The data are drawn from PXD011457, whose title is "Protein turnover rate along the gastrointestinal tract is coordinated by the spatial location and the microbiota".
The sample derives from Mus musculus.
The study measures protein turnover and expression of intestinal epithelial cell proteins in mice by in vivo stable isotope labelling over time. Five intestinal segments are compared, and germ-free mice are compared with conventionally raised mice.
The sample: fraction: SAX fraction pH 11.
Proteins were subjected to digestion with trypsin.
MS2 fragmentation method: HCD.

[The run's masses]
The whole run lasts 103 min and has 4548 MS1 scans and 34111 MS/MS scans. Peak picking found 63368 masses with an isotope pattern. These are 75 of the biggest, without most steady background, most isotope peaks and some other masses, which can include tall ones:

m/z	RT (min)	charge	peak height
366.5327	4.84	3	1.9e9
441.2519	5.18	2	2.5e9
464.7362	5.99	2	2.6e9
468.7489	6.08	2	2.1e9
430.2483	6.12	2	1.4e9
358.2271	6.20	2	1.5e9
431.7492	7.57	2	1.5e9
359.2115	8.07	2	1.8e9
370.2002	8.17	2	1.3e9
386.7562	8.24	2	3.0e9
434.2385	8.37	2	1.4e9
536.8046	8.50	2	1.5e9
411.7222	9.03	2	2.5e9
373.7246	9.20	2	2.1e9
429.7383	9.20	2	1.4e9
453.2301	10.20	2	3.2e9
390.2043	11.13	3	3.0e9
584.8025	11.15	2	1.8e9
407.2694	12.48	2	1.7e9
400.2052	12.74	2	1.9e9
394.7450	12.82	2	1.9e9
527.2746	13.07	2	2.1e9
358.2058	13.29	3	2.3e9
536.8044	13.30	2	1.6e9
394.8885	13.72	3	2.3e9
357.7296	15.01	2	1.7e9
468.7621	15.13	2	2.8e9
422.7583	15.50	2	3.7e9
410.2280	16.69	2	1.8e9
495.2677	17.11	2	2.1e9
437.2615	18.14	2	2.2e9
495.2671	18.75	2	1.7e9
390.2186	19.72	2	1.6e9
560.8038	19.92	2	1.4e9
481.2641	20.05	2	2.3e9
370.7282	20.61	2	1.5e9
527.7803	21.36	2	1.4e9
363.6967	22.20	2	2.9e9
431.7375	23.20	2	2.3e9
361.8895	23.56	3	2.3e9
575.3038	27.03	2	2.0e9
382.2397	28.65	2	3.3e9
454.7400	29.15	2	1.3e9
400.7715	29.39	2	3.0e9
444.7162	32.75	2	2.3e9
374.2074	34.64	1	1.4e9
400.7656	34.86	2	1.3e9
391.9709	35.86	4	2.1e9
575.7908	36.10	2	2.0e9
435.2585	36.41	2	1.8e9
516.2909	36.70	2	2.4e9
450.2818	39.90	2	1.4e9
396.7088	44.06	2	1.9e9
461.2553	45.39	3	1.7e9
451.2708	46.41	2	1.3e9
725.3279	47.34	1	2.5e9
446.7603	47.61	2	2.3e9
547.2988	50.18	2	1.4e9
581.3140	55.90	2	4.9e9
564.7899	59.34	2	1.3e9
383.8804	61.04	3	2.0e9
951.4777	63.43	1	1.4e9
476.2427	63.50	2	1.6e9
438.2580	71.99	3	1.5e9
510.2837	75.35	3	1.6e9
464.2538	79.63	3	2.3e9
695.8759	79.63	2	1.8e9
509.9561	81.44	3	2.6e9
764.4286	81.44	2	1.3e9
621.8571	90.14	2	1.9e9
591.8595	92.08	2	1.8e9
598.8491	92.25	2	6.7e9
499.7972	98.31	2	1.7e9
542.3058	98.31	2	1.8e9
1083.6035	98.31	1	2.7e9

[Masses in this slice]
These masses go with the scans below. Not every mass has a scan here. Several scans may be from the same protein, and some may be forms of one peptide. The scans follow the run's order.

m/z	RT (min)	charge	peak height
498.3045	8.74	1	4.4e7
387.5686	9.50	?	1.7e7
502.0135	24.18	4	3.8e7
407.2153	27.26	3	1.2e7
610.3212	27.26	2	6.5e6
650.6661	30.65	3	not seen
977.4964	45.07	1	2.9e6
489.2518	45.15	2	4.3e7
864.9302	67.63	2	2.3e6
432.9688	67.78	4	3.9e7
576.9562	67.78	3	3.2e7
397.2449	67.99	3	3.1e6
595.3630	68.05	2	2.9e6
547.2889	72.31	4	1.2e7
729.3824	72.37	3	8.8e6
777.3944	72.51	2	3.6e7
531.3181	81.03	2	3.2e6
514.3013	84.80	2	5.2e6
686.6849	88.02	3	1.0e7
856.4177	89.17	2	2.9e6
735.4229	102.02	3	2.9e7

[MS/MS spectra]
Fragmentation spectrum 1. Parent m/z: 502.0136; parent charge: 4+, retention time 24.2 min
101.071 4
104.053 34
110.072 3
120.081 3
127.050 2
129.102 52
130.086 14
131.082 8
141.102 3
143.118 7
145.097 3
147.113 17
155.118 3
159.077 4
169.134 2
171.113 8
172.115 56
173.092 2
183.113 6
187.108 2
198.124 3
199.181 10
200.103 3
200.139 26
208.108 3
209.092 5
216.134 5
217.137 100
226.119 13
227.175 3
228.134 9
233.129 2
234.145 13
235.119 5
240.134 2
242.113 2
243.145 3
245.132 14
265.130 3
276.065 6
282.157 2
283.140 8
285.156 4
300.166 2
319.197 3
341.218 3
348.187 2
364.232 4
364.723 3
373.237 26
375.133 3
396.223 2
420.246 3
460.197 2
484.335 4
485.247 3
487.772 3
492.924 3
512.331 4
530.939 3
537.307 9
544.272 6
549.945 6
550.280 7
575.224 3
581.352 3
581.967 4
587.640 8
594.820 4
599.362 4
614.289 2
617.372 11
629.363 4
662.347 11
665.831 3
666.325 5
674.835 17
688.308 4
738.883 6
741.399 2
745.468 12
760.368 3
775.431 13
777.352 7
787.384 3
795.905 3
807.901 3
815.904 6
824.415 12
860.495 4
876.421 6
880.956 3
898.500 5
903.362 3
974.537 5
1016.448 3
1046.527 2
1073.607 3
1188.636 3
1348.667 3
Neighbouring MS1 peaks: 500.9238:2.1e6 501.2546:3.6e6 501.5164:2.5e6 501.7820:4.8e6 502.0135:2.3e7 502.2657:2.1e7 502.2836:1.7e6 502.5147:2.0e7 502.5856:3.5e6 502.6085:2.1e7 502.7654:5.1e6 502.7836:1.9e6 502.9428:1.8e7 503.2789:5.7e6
Annotated peaks: 101.07 (immonium Q); 110.07 (immonium H); 129.10 (y1-H2O); 130.09 (y1-NH3); 147.11 (y1); 216.13 (y2-H2O); 234.15 (y2); 240.13 (b2-H2O); 487.77 (y9++); 537.31 (y10++); 974.54 (y9); 1073.61 (y10)
Sequence: KQ[+0.9840]PPHDVEVKAAEQNVSK
Certainty: low
Source protein: Unconventional myosin-VIIb (Myo7b, Q99MZ6), if the peptide is right

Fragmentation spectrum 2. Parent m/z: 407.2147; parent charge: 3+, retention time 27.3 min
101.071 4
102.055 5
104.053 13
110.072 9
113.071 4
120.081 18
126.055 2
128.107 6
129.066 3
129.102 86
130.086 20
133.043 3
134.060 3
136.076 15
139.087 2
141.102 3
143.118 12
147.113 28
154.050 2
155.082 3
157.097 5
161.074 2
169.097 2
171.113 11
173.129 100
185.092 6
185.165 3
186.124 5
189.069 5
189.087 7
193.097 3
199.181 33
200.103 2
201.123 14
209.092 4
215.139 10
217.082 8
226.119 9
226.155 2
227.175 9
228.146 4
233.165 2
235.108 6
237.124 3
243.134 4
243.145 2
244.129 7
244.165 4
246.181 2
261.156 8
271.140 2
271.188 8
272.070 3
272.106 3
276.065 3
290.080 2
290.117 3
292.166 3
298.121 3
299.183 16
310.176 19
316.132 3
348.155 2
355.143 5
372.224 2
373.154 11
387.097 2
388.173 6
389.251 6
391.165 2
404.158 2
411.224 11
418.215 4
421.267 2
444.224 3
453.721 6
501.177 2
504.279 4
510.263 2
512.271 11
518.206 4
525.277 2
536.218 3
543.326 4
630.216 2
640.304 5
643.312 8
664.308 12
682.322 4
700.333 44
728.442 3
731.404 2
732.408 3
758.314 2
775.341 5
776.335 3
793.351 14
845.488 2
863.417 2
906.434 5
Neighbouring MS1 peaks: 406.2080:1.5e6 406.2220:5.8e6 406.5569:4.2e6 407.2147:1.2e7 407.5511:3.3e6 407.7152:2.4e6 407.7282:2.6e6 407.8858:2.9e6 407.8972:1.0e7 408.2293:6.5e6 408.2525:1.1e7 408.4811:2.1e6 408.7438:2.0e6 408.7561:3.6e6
Annotated peaks: 102.06 (immonium E); 129.10 (y1-H2O); 130.09 (y1-NH3); 133.04 (immonium C(cam)); 147.11 (y1); 173.13 (a2); 201.12 (b2); 243.15 (y2-H2O); 244.13 (y2-NH3); 261.16 (y2); 372.22 (y3-NH3); 388.17 (y6-H2O++); 389.25 (y3); 404.16 (int. C[+57.0215]DK); 453.72 (y7++); 504.28 (y4); 510.26 (y8++); 518.21 (int. C[+57.0215]DKN); 664.31 (y5); 775.34 (y6-H2O); 793.35 (y6); 906.43 (y7)
Sequence: SLLLEC[+57.0215]DKNK
Certainty: high
Source protein: Unconventional myosin-VIIb (Myo7b, Q99MZ6)

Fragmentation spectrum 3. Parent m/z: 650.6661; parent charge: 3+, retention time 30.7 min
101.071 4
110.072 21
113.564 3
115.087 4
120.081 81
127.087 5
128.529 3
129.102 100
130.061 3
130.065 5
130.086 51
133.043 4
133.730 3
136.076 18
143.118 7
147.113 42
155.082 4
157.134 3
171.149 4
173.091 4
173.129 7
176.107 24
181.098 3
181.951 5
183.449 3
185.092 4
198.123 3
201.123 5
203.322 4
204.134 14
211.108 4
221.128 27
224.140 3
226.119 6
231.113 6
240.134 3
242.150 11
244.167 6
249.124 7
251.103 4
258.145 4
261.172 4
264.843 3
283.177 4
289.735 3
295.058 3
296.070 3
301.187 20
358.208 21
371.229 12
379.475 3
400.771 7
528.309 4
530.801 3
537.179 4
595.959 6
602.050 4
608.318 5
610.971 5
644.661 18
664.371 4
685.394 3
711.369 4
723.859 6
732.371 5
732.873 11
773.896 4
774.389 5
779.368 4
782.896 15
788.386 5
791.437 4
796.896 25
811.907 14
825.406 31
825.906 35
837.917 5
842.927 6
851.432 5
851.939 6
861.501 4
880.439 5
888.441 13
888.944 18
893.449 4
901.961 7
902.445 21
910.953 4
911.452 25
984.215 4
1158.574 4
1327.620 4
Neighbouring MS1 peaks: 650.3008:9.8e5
Annotated peaks: 110.07 (immonium H); 120.08 (immonium F); 127.09 (int. GP-CO); 129.10 (y1-H2O); 130.09 (y1-NH3); 136.08 (immonium Y); 147.11 (y1); 155.08 (int. GP); 204.13 (y2); 221.13 (a2); 231.11 (b2-H2O); 249.12 (b2); 283.18 (y3-H2O); 301.19 (y3); 358.21 (y4); 644.66 (precursor-H2O+++); 723.86 (b12-NH3++); 732.37 (b12++); 788.39 (b13-NH3++); 791.44 (b7); 796.90 (b13++); 825.41 (b14++); 825.91 (b14++ iso1); 842.93 (y15-NH3++); 851.43 (y15++); 851.94 (y15++ iso1); 901.96 (y16++); 902.45 (b16++)
Sequence: FTTSVVRRSHYEEGPGK
Certainty: very high
Source protein: Cytochrome c oxidase subunit 7C, mitochondrial (Cox7c, P17665)

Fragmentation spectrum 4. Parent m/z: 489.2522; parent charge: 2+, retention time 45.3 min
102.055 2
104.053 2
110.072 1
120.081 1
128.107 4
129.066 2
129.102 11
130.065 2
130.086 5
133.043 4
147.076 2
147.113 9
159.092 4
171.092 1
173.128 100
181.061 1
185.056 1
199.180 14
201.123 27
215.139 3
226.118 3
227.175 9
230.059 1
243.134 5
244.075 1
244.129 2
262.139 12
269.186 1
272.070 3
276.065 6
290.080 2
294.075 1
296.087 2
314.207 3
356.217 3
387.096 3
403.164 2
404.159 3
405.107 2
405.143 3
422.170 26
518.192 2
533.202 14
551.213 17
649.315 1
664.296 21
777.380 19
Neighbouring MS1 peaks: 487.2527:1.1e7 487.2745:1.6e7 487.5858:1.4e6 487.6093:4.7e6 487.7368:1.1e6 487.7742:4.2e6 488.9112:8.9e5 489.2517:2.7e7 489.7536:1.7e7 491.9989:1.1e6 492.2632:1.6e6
Compared with scan 2, the neutral mass is about 242.13 Da lighter. Shared peaks include scan 2's b2 and y1. Moved by the same mass: scan 2's y4 to 262.14 (y2 here), y5 to 422.17 (y3 here), y6 to 551.21 (y4 here), y7 to 664.30 (y5 here).
Annotated peaks: 102.06 (immonium E); 129.10 (y1-H2O); 130.09 (y1-NH3); 133.04 (immonium C(cam)); 147.11 (y1); 173.13 (a2); 199.18 (int. LL-CO); 201.12 (b2); 215.14 (int. LE-CO); 227.18 (int. LL); 243.13 (int. LE); 244.13 (y2-H2O); 262.14 (y2); 272.07 (int. EC[+57.0215]-H2O); 276.07 (int. C[+57.0215]D); 290.08 (int. EC[+57.0215]); 314.21 (b3); 356.22 (int. LLE); 387.10 (int. EC[+57.0215]D-H2O); 403.16 (int. LEC[+57.0215]); 404.16 (y3-H2O); 405.11 (int. EC[+57.0215]D); 405.14 (y3-NH3); 422.17 (y3); 518.19 (int. LEC[+57.0215]D); 533.20 (y4-H2O); 551.21 (y4); 664.30 (y5); 777.38 (y6)
Sequence: SLLLEC[+57.0215]DK
Certainty: very high
Source protein: Unconventional myosin-VIIb (Myo7b, Q99MZ6)

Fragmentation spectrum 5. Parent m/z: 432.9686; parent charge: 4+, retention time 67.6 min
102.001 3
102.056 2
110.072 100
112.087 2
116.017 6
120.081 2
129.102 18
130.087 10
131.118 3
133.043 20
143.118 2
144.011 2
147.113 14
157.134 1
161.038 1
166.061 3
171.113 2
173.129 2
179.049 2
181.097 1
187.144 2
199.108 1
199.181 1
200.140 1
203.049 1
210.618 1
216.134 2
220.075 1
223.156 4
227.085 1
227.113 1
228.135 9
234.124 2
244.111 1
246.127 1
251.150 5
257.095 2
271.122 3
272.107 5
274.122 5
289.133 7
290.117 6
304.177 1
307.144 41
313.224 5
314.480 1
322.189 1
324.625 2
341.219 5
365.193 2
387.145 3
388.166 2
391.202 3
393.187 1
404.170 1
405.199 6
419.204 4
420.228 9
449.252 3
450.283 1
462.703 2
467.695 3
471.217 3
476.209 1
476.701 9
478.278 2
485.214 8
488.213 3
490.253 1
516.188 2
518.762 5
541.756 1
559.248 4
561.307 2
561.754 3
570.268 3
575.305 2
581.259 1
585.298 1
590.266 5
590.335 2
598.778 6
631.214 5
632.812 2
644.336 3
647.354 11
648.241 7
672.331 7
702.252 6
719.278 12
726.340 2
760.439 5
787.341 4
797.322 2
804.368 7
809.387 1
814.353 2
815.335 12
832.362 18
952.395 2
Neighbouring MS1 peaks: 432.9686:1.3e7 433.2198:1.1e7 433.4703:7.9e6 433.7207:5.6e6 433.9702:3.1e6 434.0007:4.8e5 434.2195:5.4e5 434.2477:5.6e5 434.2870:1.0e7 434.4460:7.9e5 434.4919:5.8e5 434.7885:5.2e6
Annotated peaks: 102.06 (immonium E); 110.07 (immonium H); 112.09 (immonium R-NH3); 129.10 (y1-H2O); 130.09 (y1-NH3); 133.04 (a1); 143.12 (int. LG-CO); 147.11 (y1); 171.11 (int. LG); 210.62 (y3++); 220.08 (a2); 223.16 (int. IH-CO); 228.14 (int. LGG); 246.13 (int. IC[+57.0215]-CO); 251.15 (int. IH); 274.12 (int. IC[+57.0215]); 289.13 (y2-H2O); 290.12 (y2-NH3); 307.14 (y2); 322.19 (int. AIH); 324.63 (b5++); 341.22 (int. LGGL); 365.19 (int. HLGG); 387.15 (b3-NH3); 404.17 (b3); 420.23 (y3); 449.25 (y8++); 476.21 (b8-H2O++); 476.70 (b8-NH3++); 485.21 (b8++); 488.21 (int. SRED); 516.19 (b4-NH3); 541.76 (b9++); 561.75 (b10-NH3++); 570.27 (b10++); 590.27 (b11-NH3++); 590.34 (y5); 598.78 (b11++); 631.21 (b5-NH3); 647.35 (y6); 648.24 (b5); 702.25 (b6-NH3); 719.28 (b6); 760.44 (y7); 804.37 (a7); 814.35 (b7-H2O); 815.34 (b7-NH3); 832.36 (b7); 952.40 (b8-NH3)
Sequence: C[+57.0215]SREDAIHLGGLIC[+57.0215]K
Certainty: very high
Source protein: Unconventional myosin-VIIb (Myo7b, Q99MZ6)

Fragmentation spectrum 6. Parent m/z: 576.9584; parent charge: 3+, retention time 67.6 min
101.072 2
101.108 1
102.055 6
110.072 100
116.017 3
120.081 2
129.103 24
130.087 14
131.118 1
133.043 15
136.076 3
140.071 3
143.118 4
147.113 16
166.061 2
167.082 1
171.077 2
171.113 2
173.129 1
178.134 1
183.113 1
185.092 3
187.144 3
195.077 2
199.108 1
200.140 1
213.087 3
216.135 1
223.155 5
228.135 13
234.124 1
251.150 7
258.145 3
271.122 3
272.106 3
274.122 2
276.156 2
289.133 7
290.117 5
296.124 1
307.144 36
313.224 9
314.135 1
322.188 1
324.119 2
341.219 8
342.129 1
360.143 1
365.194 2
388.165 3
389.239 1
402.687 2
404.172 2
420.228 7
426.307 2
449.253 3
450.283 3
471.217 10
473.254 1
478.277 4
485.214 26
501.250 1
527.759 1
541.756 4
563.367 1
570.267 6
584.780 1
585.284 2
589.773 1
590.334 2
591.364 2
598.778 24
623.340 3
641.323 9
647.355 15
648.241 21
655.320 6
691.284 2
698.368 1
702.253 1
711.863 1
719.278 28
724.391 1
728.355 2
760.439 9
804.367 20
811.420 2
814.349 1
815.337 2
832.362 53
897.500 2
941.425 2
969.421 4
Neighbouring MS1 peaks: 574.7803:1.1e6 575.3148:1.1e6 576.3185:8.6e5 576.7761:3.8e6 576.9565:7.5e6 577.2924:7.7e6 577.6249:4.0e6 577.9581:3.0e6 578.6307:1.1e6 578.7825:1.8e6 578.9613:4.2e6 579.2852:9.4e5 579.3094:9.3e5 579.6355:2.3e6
The same neutral mass as scan 5, at another charge and at about the same time. Recurring here: that scan's b11++, y1, y2, y3, y5, y6, y7 and y8++.
Annotated peaks: 101.11 (immonium K); 102.06 (immonium E); 110.07 (immonium H); 129.10 (y1-H2O); 130.09 (y1-NH3); 133.04 (a1); 143.12 (int. LG-CO); 147.11 (y1); 171.11 (int. LG); 223.16 (int. IH-CO); 228.14 (int. LGG); 251.15 (int. IH); 274.12 (int. IC[+57.0215]); 289.13 (y2-H2O); 290.12 (y2-NH3); 307.14 (y2); 322.19 (int. AIH); 341.22 (int. LGGL); 360.14 (b6++); 365.19 (int. HLGG); 404.17 (b3); 420.23 (y3); 449.25 (y8++); 485.21 (b8++); 541.76 (b9++); 570.27 (b10++); 589.77 (b11-H2O++); 590.33 (y5); 598.78 (b11++); 647.36 (y6); 648.24 (b5); 655.32 (b12++); 691.28 (a6); 702.25 (b6-NH3); 711.86 (b13++); 719.28 (b6); 760.44 (y7); 804.37 (a7); 814.35 (b7-H2O); 815.34 (b7-NH3); 832.36 (b7); 897.50 (y8); 941.43 (a8); 969.42 (b8)
Sequence: C[+57.0215]SREDAIHLGGLIC[+57.0215]K
Certainty: very high
Source protein: Unconventional myosin-VIIb (Myo7b, Q99MZ6)

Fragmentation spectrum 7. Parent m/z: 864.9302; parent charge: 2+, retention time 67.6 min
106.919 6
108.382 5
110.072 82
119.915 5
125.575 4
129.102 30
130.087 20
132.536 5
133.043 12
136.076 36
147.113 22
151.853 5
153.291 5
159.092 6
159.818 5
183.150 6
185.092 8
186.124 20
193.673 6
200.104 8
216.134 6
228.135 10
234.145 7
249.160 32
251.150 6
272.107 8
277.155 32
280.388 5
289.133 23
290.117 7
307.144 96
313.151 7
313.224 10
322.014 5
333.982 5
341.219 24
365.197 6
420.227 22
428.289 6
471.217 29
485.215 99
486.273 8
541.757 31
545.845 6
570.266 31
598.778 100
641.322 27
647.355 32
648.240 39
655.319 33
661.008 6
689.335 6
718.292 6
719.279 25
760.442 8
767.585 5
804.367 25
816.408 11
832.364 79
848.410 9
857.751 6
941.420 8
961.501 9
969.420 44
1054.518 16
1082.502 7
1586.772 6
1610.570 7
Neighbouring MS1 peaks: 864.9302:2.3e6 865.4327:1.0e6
Same neutral mass as scan 5, in a different charge state and at about the same time. Recurring here: scan 5's b9++, b10++, b11++, y1, y2, y3, y6 and y7.
Annotated peaks: 110.07 (immonium H); 129.10 (y1-H2O); 130.09 (y1-NH3); 133.04 (a1); 147.11 (y1); 228.14 (int. LGG); 251.15 (int. IH); 289.13 (y2-H2O); 290.12 (y2-NH3); 307.14 (y2); 341.22 (int. LGGL); 420.23 (y3); 485.22 (b8++); 541.76 (b9++); 570.27 (b10++); 598.78 (b11++); 647.36 (y6); 648.24 (b5); 655.32 (b12++); 719.28 (b6); 760.44 (y7); 804.37 (a7); 832.36 (b7); 941.42 (a8); 969.42 (b8); 1054.52 (a9); 1082.50 (b9)
Sequence: C[+57.0215]SREDAIHLGGLIC[+57.0215]K
Certainty: very high
Source protein: Unconventional myosin-VIIb (Myo7b, Q99MZ6)

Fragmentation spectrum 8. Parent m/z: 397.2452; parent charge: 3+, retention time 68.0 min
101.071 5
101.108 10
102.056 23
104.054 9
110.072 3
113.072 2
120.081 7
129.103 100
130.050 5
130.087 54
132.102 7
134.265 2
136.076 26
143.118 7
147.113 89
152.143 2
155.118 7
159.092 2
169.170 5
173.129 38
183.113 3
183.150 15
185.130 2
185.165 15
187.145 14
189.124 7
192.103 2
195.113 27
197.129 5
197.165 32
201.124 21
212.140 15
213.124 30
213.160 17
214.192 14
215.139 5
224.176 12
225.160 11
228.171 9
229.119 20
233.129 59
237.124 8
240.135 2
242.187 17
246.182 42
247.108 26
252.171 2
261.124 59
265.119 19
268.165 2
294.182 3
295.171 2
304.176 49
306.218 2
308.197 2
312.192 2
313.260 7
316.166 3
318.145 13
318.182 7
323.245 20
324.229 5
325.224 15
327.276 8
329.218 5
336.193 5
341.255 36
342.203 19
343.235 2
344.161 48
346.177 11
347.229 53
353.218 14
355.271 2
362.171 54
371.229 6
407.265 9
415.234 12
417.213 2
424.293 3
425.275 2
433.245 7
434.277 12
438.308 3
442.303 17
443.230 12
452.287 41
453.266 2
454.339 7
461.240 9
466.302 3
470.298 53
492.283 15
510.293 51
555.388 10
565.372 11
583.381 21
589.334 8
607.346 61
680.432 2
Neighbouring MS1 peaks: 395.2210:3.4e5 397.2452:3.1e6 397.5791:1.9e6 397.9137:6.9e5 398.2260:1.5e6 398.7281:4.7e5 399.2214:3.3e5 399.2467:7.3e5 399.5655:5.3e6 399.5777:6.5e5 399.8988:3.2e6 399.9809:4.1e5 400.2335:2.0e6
Annotated peaks: 101.11 (a1); 102.06 (immonium E); 129.10 (y1-H2O); 130.09 (y1-NH3); 136.08 (immonium Y); 147.11 (y1); 173.13 (int. TV-CO); 183.11 (int. TV-H2O); 185.17 (int. LV-CO); 201.12 (int. TV); 213.16 (int. LV); 214.19 (a2); 224.18 (b2-H2O); 225.16 (b2-NH3); 228.17 (y2-H2O); 229.12 (int. VE); 233.13 (int. PY-CO); 237.12 (int. YT-CO); 242.19 (b2); 246.18 (y2); 247.11 (int. YT-H2O); 261.12 (int. PY); 265.12 (int. YT); 295.17 (y5-H2O++); 304.18 (y5++); 313.26 (a3); 323.25 (b3-H2O); 324.23 (b3-NH3); 329.22 (y3-H2O); 341.26 (b3); 342.20 (int. LVE); 344.16 (int. PYT-H2O); 347.23 (y3); 362.17 (int. PYT); 442.30 (a4); 452.29 (b4-H2O); 453.27 (b4-NH3); 461.24 (int. PYTV); 470.30 (b4); 492.28 (y4-H2O); 510.29 (y4); 555.39 (a5); 565.37 (b5-H2O); 583.38 (b5); 589.33 (y5-H2O); 607.35 (y5); 680.43 (b6)
Sequence: KLVELPYTVK
Certainty: very high
Source protein: tRNA N6-adenosine threonylcarbamoyltransferase (Osgep, Q8BWU5)

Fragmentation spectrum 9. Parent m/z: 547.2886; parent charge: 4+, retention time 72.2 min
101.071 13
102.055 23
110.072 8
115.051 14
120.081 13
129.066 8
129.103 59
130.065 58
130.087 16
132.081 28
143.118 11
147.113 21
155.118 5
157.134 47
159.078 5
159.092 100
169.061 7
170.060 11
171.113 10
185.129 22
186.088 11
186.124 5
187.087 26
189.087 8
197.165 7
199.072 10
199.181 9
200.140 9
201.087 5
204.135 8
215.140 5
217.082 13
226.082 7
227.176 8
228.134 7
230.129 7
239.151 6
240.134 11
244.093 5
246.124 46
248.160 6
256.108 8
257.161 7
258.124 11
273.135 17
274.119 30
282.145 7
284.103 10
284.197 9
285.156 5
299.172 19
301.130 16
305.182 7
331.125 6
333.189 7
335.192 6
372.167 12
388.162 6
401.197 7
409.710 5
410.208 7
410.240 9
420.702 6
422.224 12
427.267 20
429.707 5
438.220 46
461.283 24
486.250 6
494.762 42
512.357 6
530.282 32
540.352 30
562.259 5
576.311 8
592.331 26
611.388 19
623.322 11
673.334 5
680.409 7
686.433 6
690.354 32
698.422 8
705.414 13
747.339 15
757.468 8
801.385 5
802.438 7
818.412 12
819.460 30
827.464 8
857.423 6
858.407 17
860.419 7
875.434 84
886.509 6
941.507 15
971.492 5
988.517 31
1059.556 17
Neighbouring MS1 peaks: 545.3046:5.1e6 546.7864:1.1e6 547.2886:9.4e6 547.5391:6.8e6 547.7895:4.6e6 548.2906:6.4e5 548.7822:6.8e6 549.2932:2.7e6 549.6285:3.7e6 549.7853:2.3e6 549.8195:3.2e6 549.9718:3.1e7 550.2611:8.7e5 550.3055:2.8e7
Annotated peaks: 101.07 (immonium Q); 102.06 (immonium E); 120.08 (b2-H2O++); 129.10 (y1-H2O); 130.09 (y1-NH3); 143.12 (int. GL-CO); 147.11 (y1); 157.13 (int. LA-CO); 159.08 (int. AS); 159.09 (immonium W); 171.11 (int. GL); 185.13 (int. LA); 186.09 (int. QG); 186.12 (y2-H2O); 189.09 (int. SE-CO); 199.07 (int. SE-H2O); 199.18 (int. LL-CO); 204.14 (y2); 217.08 (int. SE); 226.08 (int. EN-H2O); 227.18 (int. LL); 230.13 (int. WA-CO); 239.15 (b2-H2O); 240.13 (b2-NH3); 244.09 (int. EN); 257.16 (b2); 258.12 (int. WA); 273.14 (int. NW-CO); 284.20 (int. GLL); 299.17 (int. QGL); 301.13 (int. NW); 305.18 (y3); 331.13 (int. SEN); 372.17 (int. NWA); 401.20 (y7-NH3++); 409.71 (y7++); 410.24 (b4-NH3); 427.27 (b4); 429.71 (y8-NH3++); 438.22 (y8++); 461.28 (y4); 486.25 (y9-NH3++); 494.76 (y9++); 512.36 (a5); 530.28 (y10++); 540.35 (b5); 576.31 (y5); 611.39 (b6); 623.32 (y11++); 673.33 (y6-NH3); 680.41 (b7-H2O); 690.35 (y6); 698.42 (b7); 801.39 (y7-NH3); 818.41 (y7); 827.46 (b8); 857.42 (y8-H2O); 858.41 (y8-NH3); 875.43 (y8); 941.51 (b9); 971.49 (y9-NH3); 988.52 (y9); 1059.56 (y10)
Sequence: KQGLLASENWALGQNDRTGK
Certainty: very high
Source protein: Unconventional myosin-VIIb (Myo7b, Q99MZ6)

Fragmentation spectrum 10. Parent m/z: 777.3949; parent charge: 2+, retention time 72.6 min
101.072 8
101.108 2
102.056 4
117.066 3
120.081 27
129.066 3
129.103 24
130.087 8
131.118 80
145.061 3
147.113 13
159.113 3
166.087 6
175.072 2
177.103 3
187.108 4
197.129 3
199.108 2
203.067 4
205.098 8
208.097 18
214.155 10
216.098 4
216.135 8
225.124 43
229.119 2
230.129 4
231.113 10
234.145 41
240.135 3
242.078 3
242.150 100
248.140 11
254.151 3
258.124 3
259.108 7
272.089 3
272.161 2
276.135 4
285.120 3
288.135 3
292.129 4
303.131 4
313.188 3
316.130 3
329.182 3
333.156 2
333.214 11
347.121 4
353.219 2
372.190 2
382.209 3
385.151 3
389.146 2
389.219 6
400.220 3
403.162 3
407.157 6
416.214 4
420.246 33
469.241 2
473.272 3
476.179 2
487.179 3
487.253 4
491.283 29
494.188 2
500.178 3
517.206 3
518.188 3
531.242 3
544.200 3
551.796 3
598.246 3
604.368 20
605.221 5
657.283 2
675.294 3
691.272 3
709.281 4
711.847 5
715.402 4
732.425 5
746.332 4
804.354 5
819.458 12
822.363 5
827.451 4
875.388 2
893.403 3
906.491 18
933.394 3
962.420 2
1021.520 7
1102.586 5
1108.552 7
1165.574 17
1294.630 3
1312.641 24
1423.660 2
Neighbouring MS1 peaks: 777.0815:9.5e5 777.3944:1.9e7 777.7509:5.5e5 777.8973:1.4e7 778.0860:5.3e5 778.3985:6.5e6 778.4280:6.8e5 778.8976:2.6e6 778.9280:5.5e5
Annotated peaks: 101.07 (immonium Q); 101.11 (immonium K); 117.07 (int. GS-CO); 120.08 (immonium F); 129.10 (y1-H2O); 130.09 (y1-NH3); 145.06 (int. GS); 147.11 (y1); 159.11 (int. SV-CO); 175.07 (int. SS); 177.10 (int. FG-CO); 187.11 (int. SV); 203.07 (int. SD); 205.10 (int. FG); 214.16 (a2); 216.10 (int. SQ); 216.14 (y2-H2O); 225.12 (b2-NH3); 234.15 (y2); 242.15 (b2); 248.14 (int. QF-CO); 254.15 (int. LAS-H2O); 272.16 (int. LAS); 276.14 (int. QF); 285.12 (int. SSQ-H2O); 292.13 (int. FGS); 303.13 (int. SSQ); 313.19 (int. QLA); 329.18 (int. SQL); 333.16 (int. QFG); 333.21 (y3); 347.12 (int. GSDS); 372.19 (b3-NH3); 389.22 (b3); 400.22 (int. SQLA); 407.16 (int. FGSD); 416.21 (int. SSQL); 420.25 (y4); 473.27 (y5-H2O); 491.28 (y5); 604.37 (y6); 711.85 (y14-H2O++); 715.40 (y7-NH3); 732.43 (y7); 804.35 (b8-H2O); 819.46 (y8); 822.36 (b8); 906.49 (y9); 933.39 (b9-NH3); 1021.52 (y10); 1108.55 (y11); 1165.57 (y12); 1294.63 (y13-H2O); 1312.64 (y13)
Sequence: IQFGSDSSQLASVSK
Certainty: very high
Source protein: Unconventional myosin-VIIb (Myo7b, Q99MZ6)

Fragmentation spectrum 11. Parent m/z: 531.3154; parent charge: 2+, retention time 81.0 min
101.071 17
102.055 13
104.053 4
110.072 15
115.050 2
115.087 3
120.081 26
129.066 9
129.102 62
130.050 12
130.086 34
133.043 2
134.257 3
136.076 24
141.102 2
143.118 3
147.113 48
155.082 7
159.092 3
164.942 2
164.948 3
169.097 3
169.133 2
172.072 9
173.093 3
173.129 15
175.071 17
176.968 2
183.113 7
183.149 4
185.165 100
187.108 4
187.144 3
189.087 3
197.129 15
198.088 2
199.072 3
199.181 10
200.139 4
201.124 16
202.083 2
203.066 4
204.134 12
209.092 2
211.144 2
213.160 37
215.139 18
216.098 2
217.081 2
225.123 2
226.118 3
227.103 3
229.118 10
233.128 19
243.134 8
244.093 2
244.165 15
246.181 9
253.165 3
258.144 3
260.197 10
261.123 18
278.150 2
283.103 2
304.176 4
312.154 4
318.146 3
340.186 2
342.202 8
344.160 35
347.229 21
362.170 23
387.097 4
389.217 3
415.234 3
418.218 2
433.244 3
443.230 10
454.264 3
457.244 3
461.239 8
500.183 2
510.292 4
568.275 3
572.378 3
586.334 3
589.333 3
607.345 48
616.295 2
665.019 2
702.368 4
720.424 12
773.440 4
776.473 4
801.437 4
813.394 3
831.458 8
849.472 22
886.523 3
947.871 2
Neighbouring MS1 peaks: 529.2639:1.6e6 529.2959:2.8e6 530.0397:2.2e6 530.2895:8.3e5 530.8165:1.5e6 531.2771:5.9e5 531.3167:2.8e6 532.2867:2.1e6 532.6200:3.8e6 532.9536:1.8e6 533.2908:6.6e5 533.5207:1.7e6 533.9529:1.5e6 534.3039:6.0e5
Compared with scan 8, the neutral mass is about 128.10 Da lighter. Shared peaks include that scan's y1, y2, y3, y4, y5 and y5++. Shifted by that mass: scan 8's b3 to 213.16 (b2 here), b4 to 342.20 (b3 here).
Annotated peaks: 102.06 (immonium E); 129.10 (y1-H2O); 130.09 (y1-NH3); 136.08 (immonium Y); 147.11 (y1); 185.17 (a2); 213.16 (b2); 246.18 (y2); 304.18 (y5++); 340.19 (int. ELP); 342.20 (b3); 344.16 (int. PYT-H2O); 347.23 (y3); 362.17 (int. PYT); 461.24 (int. PYTV); 510.29 (y4); 589.33 (y5-H2O); 607.35 (y5); 720.42 (y6); 831.46 (y7-H2O); 849.47 (y7)
Sequence: LVELPYTVK
Certainty: very high
Source protein: tRNA N6-adenosine threonylcarbamoyltransferase (Osgep, Q8BWU5)

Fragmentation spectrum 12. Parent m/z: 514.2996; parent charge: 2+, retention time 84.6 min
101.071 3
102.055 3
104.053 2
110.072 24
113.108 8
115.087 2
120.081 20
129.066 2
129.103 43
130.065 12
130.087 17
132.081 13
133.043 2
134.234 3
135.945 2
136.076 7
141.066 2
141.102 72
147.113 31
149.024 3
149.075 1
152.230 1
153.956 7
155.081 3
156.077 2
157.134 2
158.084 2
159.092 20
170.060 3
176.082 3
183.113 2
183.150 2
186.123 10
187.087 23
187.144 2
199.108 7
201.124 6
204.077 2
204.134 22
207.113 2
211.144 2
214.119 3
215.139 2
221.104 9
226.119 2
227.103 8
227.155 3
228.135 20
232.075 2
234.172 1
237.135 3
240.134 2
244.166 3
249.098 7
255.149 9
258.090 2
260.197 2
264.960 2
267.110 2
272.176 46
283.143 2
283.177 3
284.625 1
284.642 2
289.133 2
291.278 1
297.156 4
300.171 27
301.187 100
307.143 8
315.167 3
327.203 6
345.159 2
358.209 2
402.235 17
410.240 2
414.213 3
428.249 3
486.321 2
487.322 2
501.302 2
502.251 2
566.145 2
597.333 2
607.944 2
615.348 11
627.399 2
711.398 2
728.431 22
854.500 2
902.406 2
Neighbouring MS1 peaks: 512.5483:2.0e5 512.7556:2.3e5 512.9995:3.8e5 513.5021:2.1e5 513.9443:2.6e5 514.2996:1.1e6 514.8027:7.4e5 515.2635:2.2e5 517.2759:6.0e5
Annotated peaks: 129.10 (y1-H2O); 130.09 (y1-NH3); 147.11 (y1); 155.08 (int. PG); 159.09 (immonium W); 183.11 (int. VT-H2O); 186.12 (y2-H2O); 199.11 (int. TP); 201.12 (int. VT); 204.13 (y2); 214.12 (int. NV); 228.14 (int. LN); 272.18 (a2); 283.18 (y3-H2O); 297.16 (int. NVT-H2O); 300.17 (b2); 301.19 (y3); 315.17 (int. NVT); 327.20 (int. LNV); 402.24 (y4); 414.21 (int. WLN); 428.25 (int. LNVT); 501.30 (y5); 597.33 (y6-H2O); 615.35 (y6); 711.40 (y7-NH3); 728.43 (y7)
Sequence: LWLNVTPGK
Certainty: very high
Source protein: Unconventional myosin-VIIb (Myo7b, Q99MZ6)

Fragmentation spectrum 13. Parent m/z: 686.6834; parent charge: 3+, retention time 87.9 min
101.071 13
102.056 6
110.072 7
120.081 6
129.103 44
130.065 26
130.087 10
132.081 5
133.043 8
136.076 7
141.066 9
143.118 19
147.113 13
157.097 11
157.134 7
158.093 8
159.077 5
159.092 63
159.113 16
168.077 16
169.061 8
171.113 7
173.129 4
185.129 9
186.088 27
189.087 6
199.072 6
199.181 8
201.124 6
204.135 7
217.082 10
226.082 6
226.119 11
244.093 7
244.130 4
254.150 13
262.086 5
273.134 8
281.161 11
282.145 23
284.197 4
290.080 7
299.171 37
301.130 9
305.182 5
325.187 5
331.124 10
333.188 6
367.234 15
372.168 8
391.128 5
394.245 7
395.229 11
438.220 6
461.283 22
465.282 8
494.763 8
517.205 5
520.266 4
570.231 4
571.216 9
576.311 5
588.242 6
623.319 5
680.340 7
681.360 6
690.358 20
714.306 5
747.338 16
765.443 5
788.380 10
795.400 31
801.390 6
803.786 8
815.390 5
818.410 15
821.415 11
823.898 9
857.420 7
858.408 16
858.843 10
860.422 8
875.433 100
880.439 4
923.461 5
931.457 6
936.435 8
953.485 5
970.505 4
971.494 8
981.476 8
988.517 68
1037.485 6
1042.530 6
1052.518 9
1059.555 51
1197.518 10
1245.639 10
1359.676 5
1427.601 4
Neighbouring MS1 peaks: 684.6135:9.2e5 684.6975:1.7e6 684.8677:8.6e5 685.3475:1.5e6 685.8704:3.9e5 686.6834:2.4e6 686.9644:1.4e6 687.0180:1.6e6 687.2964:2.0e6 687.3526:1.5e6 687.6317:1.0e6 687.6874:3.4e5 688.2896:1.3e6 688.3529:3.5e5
Compared with scan 9, this peptide measures about 128.10 Da lighter. The peaks in common include scan 9's y6, y7, y8, y8++, y9, y9++, y10 and y11++. Shifted by that mass: scan 9's b4 to 299.17 (b3 here).
Annotated peaks: 101.07 (a1); 102.06 (immonium E); 129.10 (y1-H2O); 130.09 (y1-NH3); 141.07 (int. AS-H2O); 143.12 (int. GL-CO); 147.11 (y1); 157.13 (int. LA-CO); 158.09 (a2); 159.08 (int. AS); 159.09 (immonium W); 168.08 (b2-H2O); 169.06 (b2-NH3); 171.11 (int. GL); 185.13 (int. LA); 186.09 (b2); 189.09 (int. SE-CO); 199.07 (int. SE-H2O); 204.14 (y2); 217.08 (int. SE); 226.08 (int. EN-H2O); 244.09 (int. EN); 273.13 (int. NW-CO); 281.16 (b3-H2O); 282.15 (b3-NH3); 284.20 (int. GLL); 299.17 (b3); 301.13 (int. NW); 305.18 (y3); 331.12 (int. SEN); 372.17 (int. NWA); 394.25 (b4-H2O); 395.23 (b4-NH3); 438.22 (y8++); 461.28 (y4); 465.28 (b5-H2O); 494.76 (y9++); 517.21 (int. SENW); 576.31 (y5); 623.32 (y11++); 680.34 (y12++); 681.36 (b7-H2O); 690.36 (y6); 788.38 (y14++); 795.40 (b8-H2O); 801.39 (y7-NH3); 815.39 (y15-NH3++); 818.41 (y7); 823.90 (y15++); 857.42 (y8-H2O); 858.41 (y8-NH3); 875.43 (y8); 880.44 (y16++); 970.51 (y9-H2O); 971.49 (y9-NH3); 981.48 (b9-H2O); 988.52 (y9); 1042.53 (y10-NH3); 1052.52 (b10-H2O); 1059.56 (y10); 1245.64 (y11); 1359.68 (y12)
Sequence: QGLLASENWALGQNDRTGK
Certainty: very high
Source protein: Unconventional myosin-VIIb (Myo7b, Q99MZ6)

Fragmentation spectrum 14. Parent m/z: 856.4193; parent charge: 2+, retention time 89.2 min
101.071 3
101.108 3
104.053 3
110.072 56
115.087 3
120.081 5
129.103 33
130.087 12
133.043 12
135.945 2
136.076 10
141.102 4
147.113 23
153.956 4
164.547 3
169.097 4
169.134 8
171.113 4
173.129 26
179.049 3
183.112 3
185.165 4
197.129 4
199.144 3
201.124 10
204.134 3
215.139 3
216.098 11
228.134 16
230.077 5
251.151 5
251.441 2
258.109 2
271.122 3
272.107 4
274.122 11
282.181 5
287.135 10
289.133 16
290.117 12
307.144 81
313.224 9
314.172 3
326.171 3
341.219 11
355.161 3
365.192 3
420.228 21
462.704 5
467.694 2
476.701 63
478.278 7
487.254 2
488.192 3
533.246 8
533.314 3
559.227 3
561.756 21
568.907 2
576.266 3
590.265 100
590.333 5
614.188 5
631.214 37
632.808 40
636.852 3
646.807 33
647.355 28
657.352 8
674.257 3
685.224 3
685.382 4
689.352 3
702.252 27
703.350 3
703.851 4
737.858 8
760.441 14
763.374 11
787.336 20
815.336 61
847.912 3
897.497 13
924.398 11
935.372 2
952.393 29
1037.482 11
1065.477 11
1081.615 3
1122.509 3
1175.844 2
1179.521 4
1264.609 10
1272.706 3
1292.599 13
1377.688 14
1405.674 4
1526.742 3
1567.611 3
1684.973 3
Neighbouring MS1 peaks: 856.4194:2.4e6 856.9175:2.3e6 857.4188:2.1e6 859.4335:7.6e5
Compared with scan 5, this peptide measures about 17.02 Da lighter. Recurring here: that scan's y1, y2, y3, y5, y6 and y7. Moved by the same mass, divided by the ion's charge: scan 5's b5 to 631.21, b6 to 702.25, b7 to 815.34, b8++ to 476.70, b9++ to 533.25.
Annotated peaks: 101.11 (immonium K); 110.07 (immonium H); 129.10 (y1-H2O); 130.09 (y1-NH3); 133.04 (immonium C(cam)); 147.11 (y1); 171.11 (int. LG); 228.13 (int. LGG); 251.15 (int. IH); 274.12 (int. IC[+57.0215]); 289.13 (y2-H2O); 290.12 (y2-NH3); 307.14 (y2); 341.22 (int. LGGL); 365.19 (int. HLGG); 420.23 (y3); 467.69 (b8-H2O++); 476.70 (b8++); 533.25 (b9++); 533.31 (y4); 561.76 (b10++); 590.27 (b11++); 590.33 (y5); 614.19 (b5-NH3); 631.21 (b5); 646.81 (b12++); 647.36 (y6); 674.26 (a6); 685.22 (b6-NH3); 702.25 (b6); 703.35 (b13++); 703.85 (b13++ iso1); 760.44 (y7); 787.34 (a7); 815.34 (b7); 847.91 (precursor-NH3++); 897.50 (y8); 924.40 (a8); 935.37 (b8-NH3); 952.39 (b8); 1037.48 (a9); 1065.48 (b9); 1081.62 (y10); 1122.51 (b10); 1179.52 (b11); 1264.61 (a12); 1292.60 (b12)
Sequence: C[+39.9949]SREDAIHLGGLIC[+57.0215]K
Certainty: moderate
Source protein: Unconventional myosin-VIIb (Myo7b, Q99MZ6), if the peptide is right

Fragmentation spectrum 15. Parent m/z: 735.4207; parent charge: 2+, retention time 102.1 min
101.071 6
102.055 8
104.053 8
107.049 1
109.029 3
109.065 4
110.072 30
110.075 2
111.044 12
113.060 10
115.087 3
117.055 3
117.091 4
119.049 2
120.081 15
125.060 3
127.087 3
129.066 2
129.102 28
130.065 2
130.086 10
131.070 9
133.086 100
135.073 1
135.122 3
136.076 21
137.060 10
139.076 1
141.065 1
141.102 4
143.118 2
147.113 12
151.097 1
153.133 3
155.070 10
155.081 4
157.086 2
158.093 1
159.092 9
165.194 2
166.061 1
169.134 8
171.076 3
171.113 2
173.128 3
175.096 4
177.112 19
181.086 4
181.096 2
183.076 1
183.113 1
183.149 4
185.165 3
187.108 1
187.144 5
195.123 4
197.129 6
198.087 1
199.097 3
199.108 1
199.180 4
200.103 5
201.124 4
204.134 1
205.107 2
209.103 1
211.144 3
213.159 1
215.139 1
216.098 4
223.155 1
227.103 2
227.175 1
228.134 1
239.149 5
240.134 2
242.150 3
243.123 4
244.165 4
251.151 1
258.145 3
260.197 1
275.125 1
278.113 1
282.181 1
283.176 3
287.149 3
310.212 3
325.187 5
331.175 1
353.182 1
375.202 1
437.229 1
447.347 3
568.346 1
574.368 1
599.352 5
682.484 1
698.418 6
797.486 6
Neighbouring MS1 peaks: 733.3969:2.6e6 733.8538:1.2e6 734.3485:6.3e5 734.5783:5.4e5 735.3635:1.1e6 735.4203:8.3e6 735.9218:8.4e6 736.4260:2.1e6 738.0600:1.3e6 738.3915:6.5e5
Annotated peaks: nothing assigned
Sequence: unknown

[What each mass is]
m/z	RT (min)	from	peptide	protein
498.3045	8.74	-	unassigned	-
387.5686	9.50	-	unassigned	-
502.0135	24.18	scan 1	KQ[+0.9840]PPHDVEVKAAEQNVSK (only a guess)	Myo7b, if the peptide is right
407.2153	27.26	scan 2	SLLLEC[+57.0215]DKNK	Myo7b
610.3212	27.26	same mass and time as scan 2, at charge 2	SLLLEC[+57.0215]DKNK	Myo7b
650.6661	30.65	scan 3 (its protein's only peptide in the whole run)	FTTSVVRRSHYEEGPGK	Cox7c (rests on one peptide)
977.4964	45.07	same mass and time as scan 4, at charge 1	SLLLEC[+57.0215]DK	Myo7b
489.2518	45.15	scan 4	SLLLEC[+57.0215]DK	Myo7b
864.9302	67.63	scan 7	C[+57.0215]SREDAIHLGGLIC[+57.0215]K	Myo7b
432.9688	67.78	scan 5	C[+57.0215]SREDAIHLGGLIC[+57.0215]K	Myo7b
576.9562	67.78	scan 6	C[+57.0215]SREDAIHLGGLIC[+57.0215]K	Myo7b
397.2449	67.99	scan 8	KLVELPYTVK	Osgep
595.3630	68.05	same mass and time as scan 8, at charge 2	KLVELPYTVK	Osgep
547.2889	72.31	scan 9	KQGLLASENWALGQNDRTGK	Myo7b
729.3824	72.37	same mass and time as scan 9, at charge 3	KQGLLASENWALGQNDRTGK	Myo7b
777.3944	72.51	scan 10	IQFGSDSSQLASVSK	Myo7b
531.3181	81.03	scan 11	LVELPYTVK	Osgep
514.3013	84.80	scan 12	LWLNVTPGK	Myo7b
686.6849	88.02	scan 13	QGLLASENWALGQNDRTGK	Myo7b
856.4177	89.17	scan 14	C[+39.9949]SREDAIHLGGLIC[+57.0215]K (uncertain)	Myo7b, if the peptide is right
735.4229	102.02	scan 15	unassigned	-

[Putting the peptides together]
- Scans 2, 4, 5, 6, 7, 9, 10, 12 and 13: 7 peptides of Unconventional myosin-VIIb (Myo7b, Q99MZ6). These scans cover residues 1531-1550, 1891-1899, 1923-1952 and 1974-1983 of its 2113 residues. Scans 1 and 14 may belong here too.
- Scans 8 and 11: 2 peptides of tRNA N6-adenosine threonylcarbamoyltransferase (Osgep, Q8BWU5). These scans cover residues 189-198 of its 335 residues.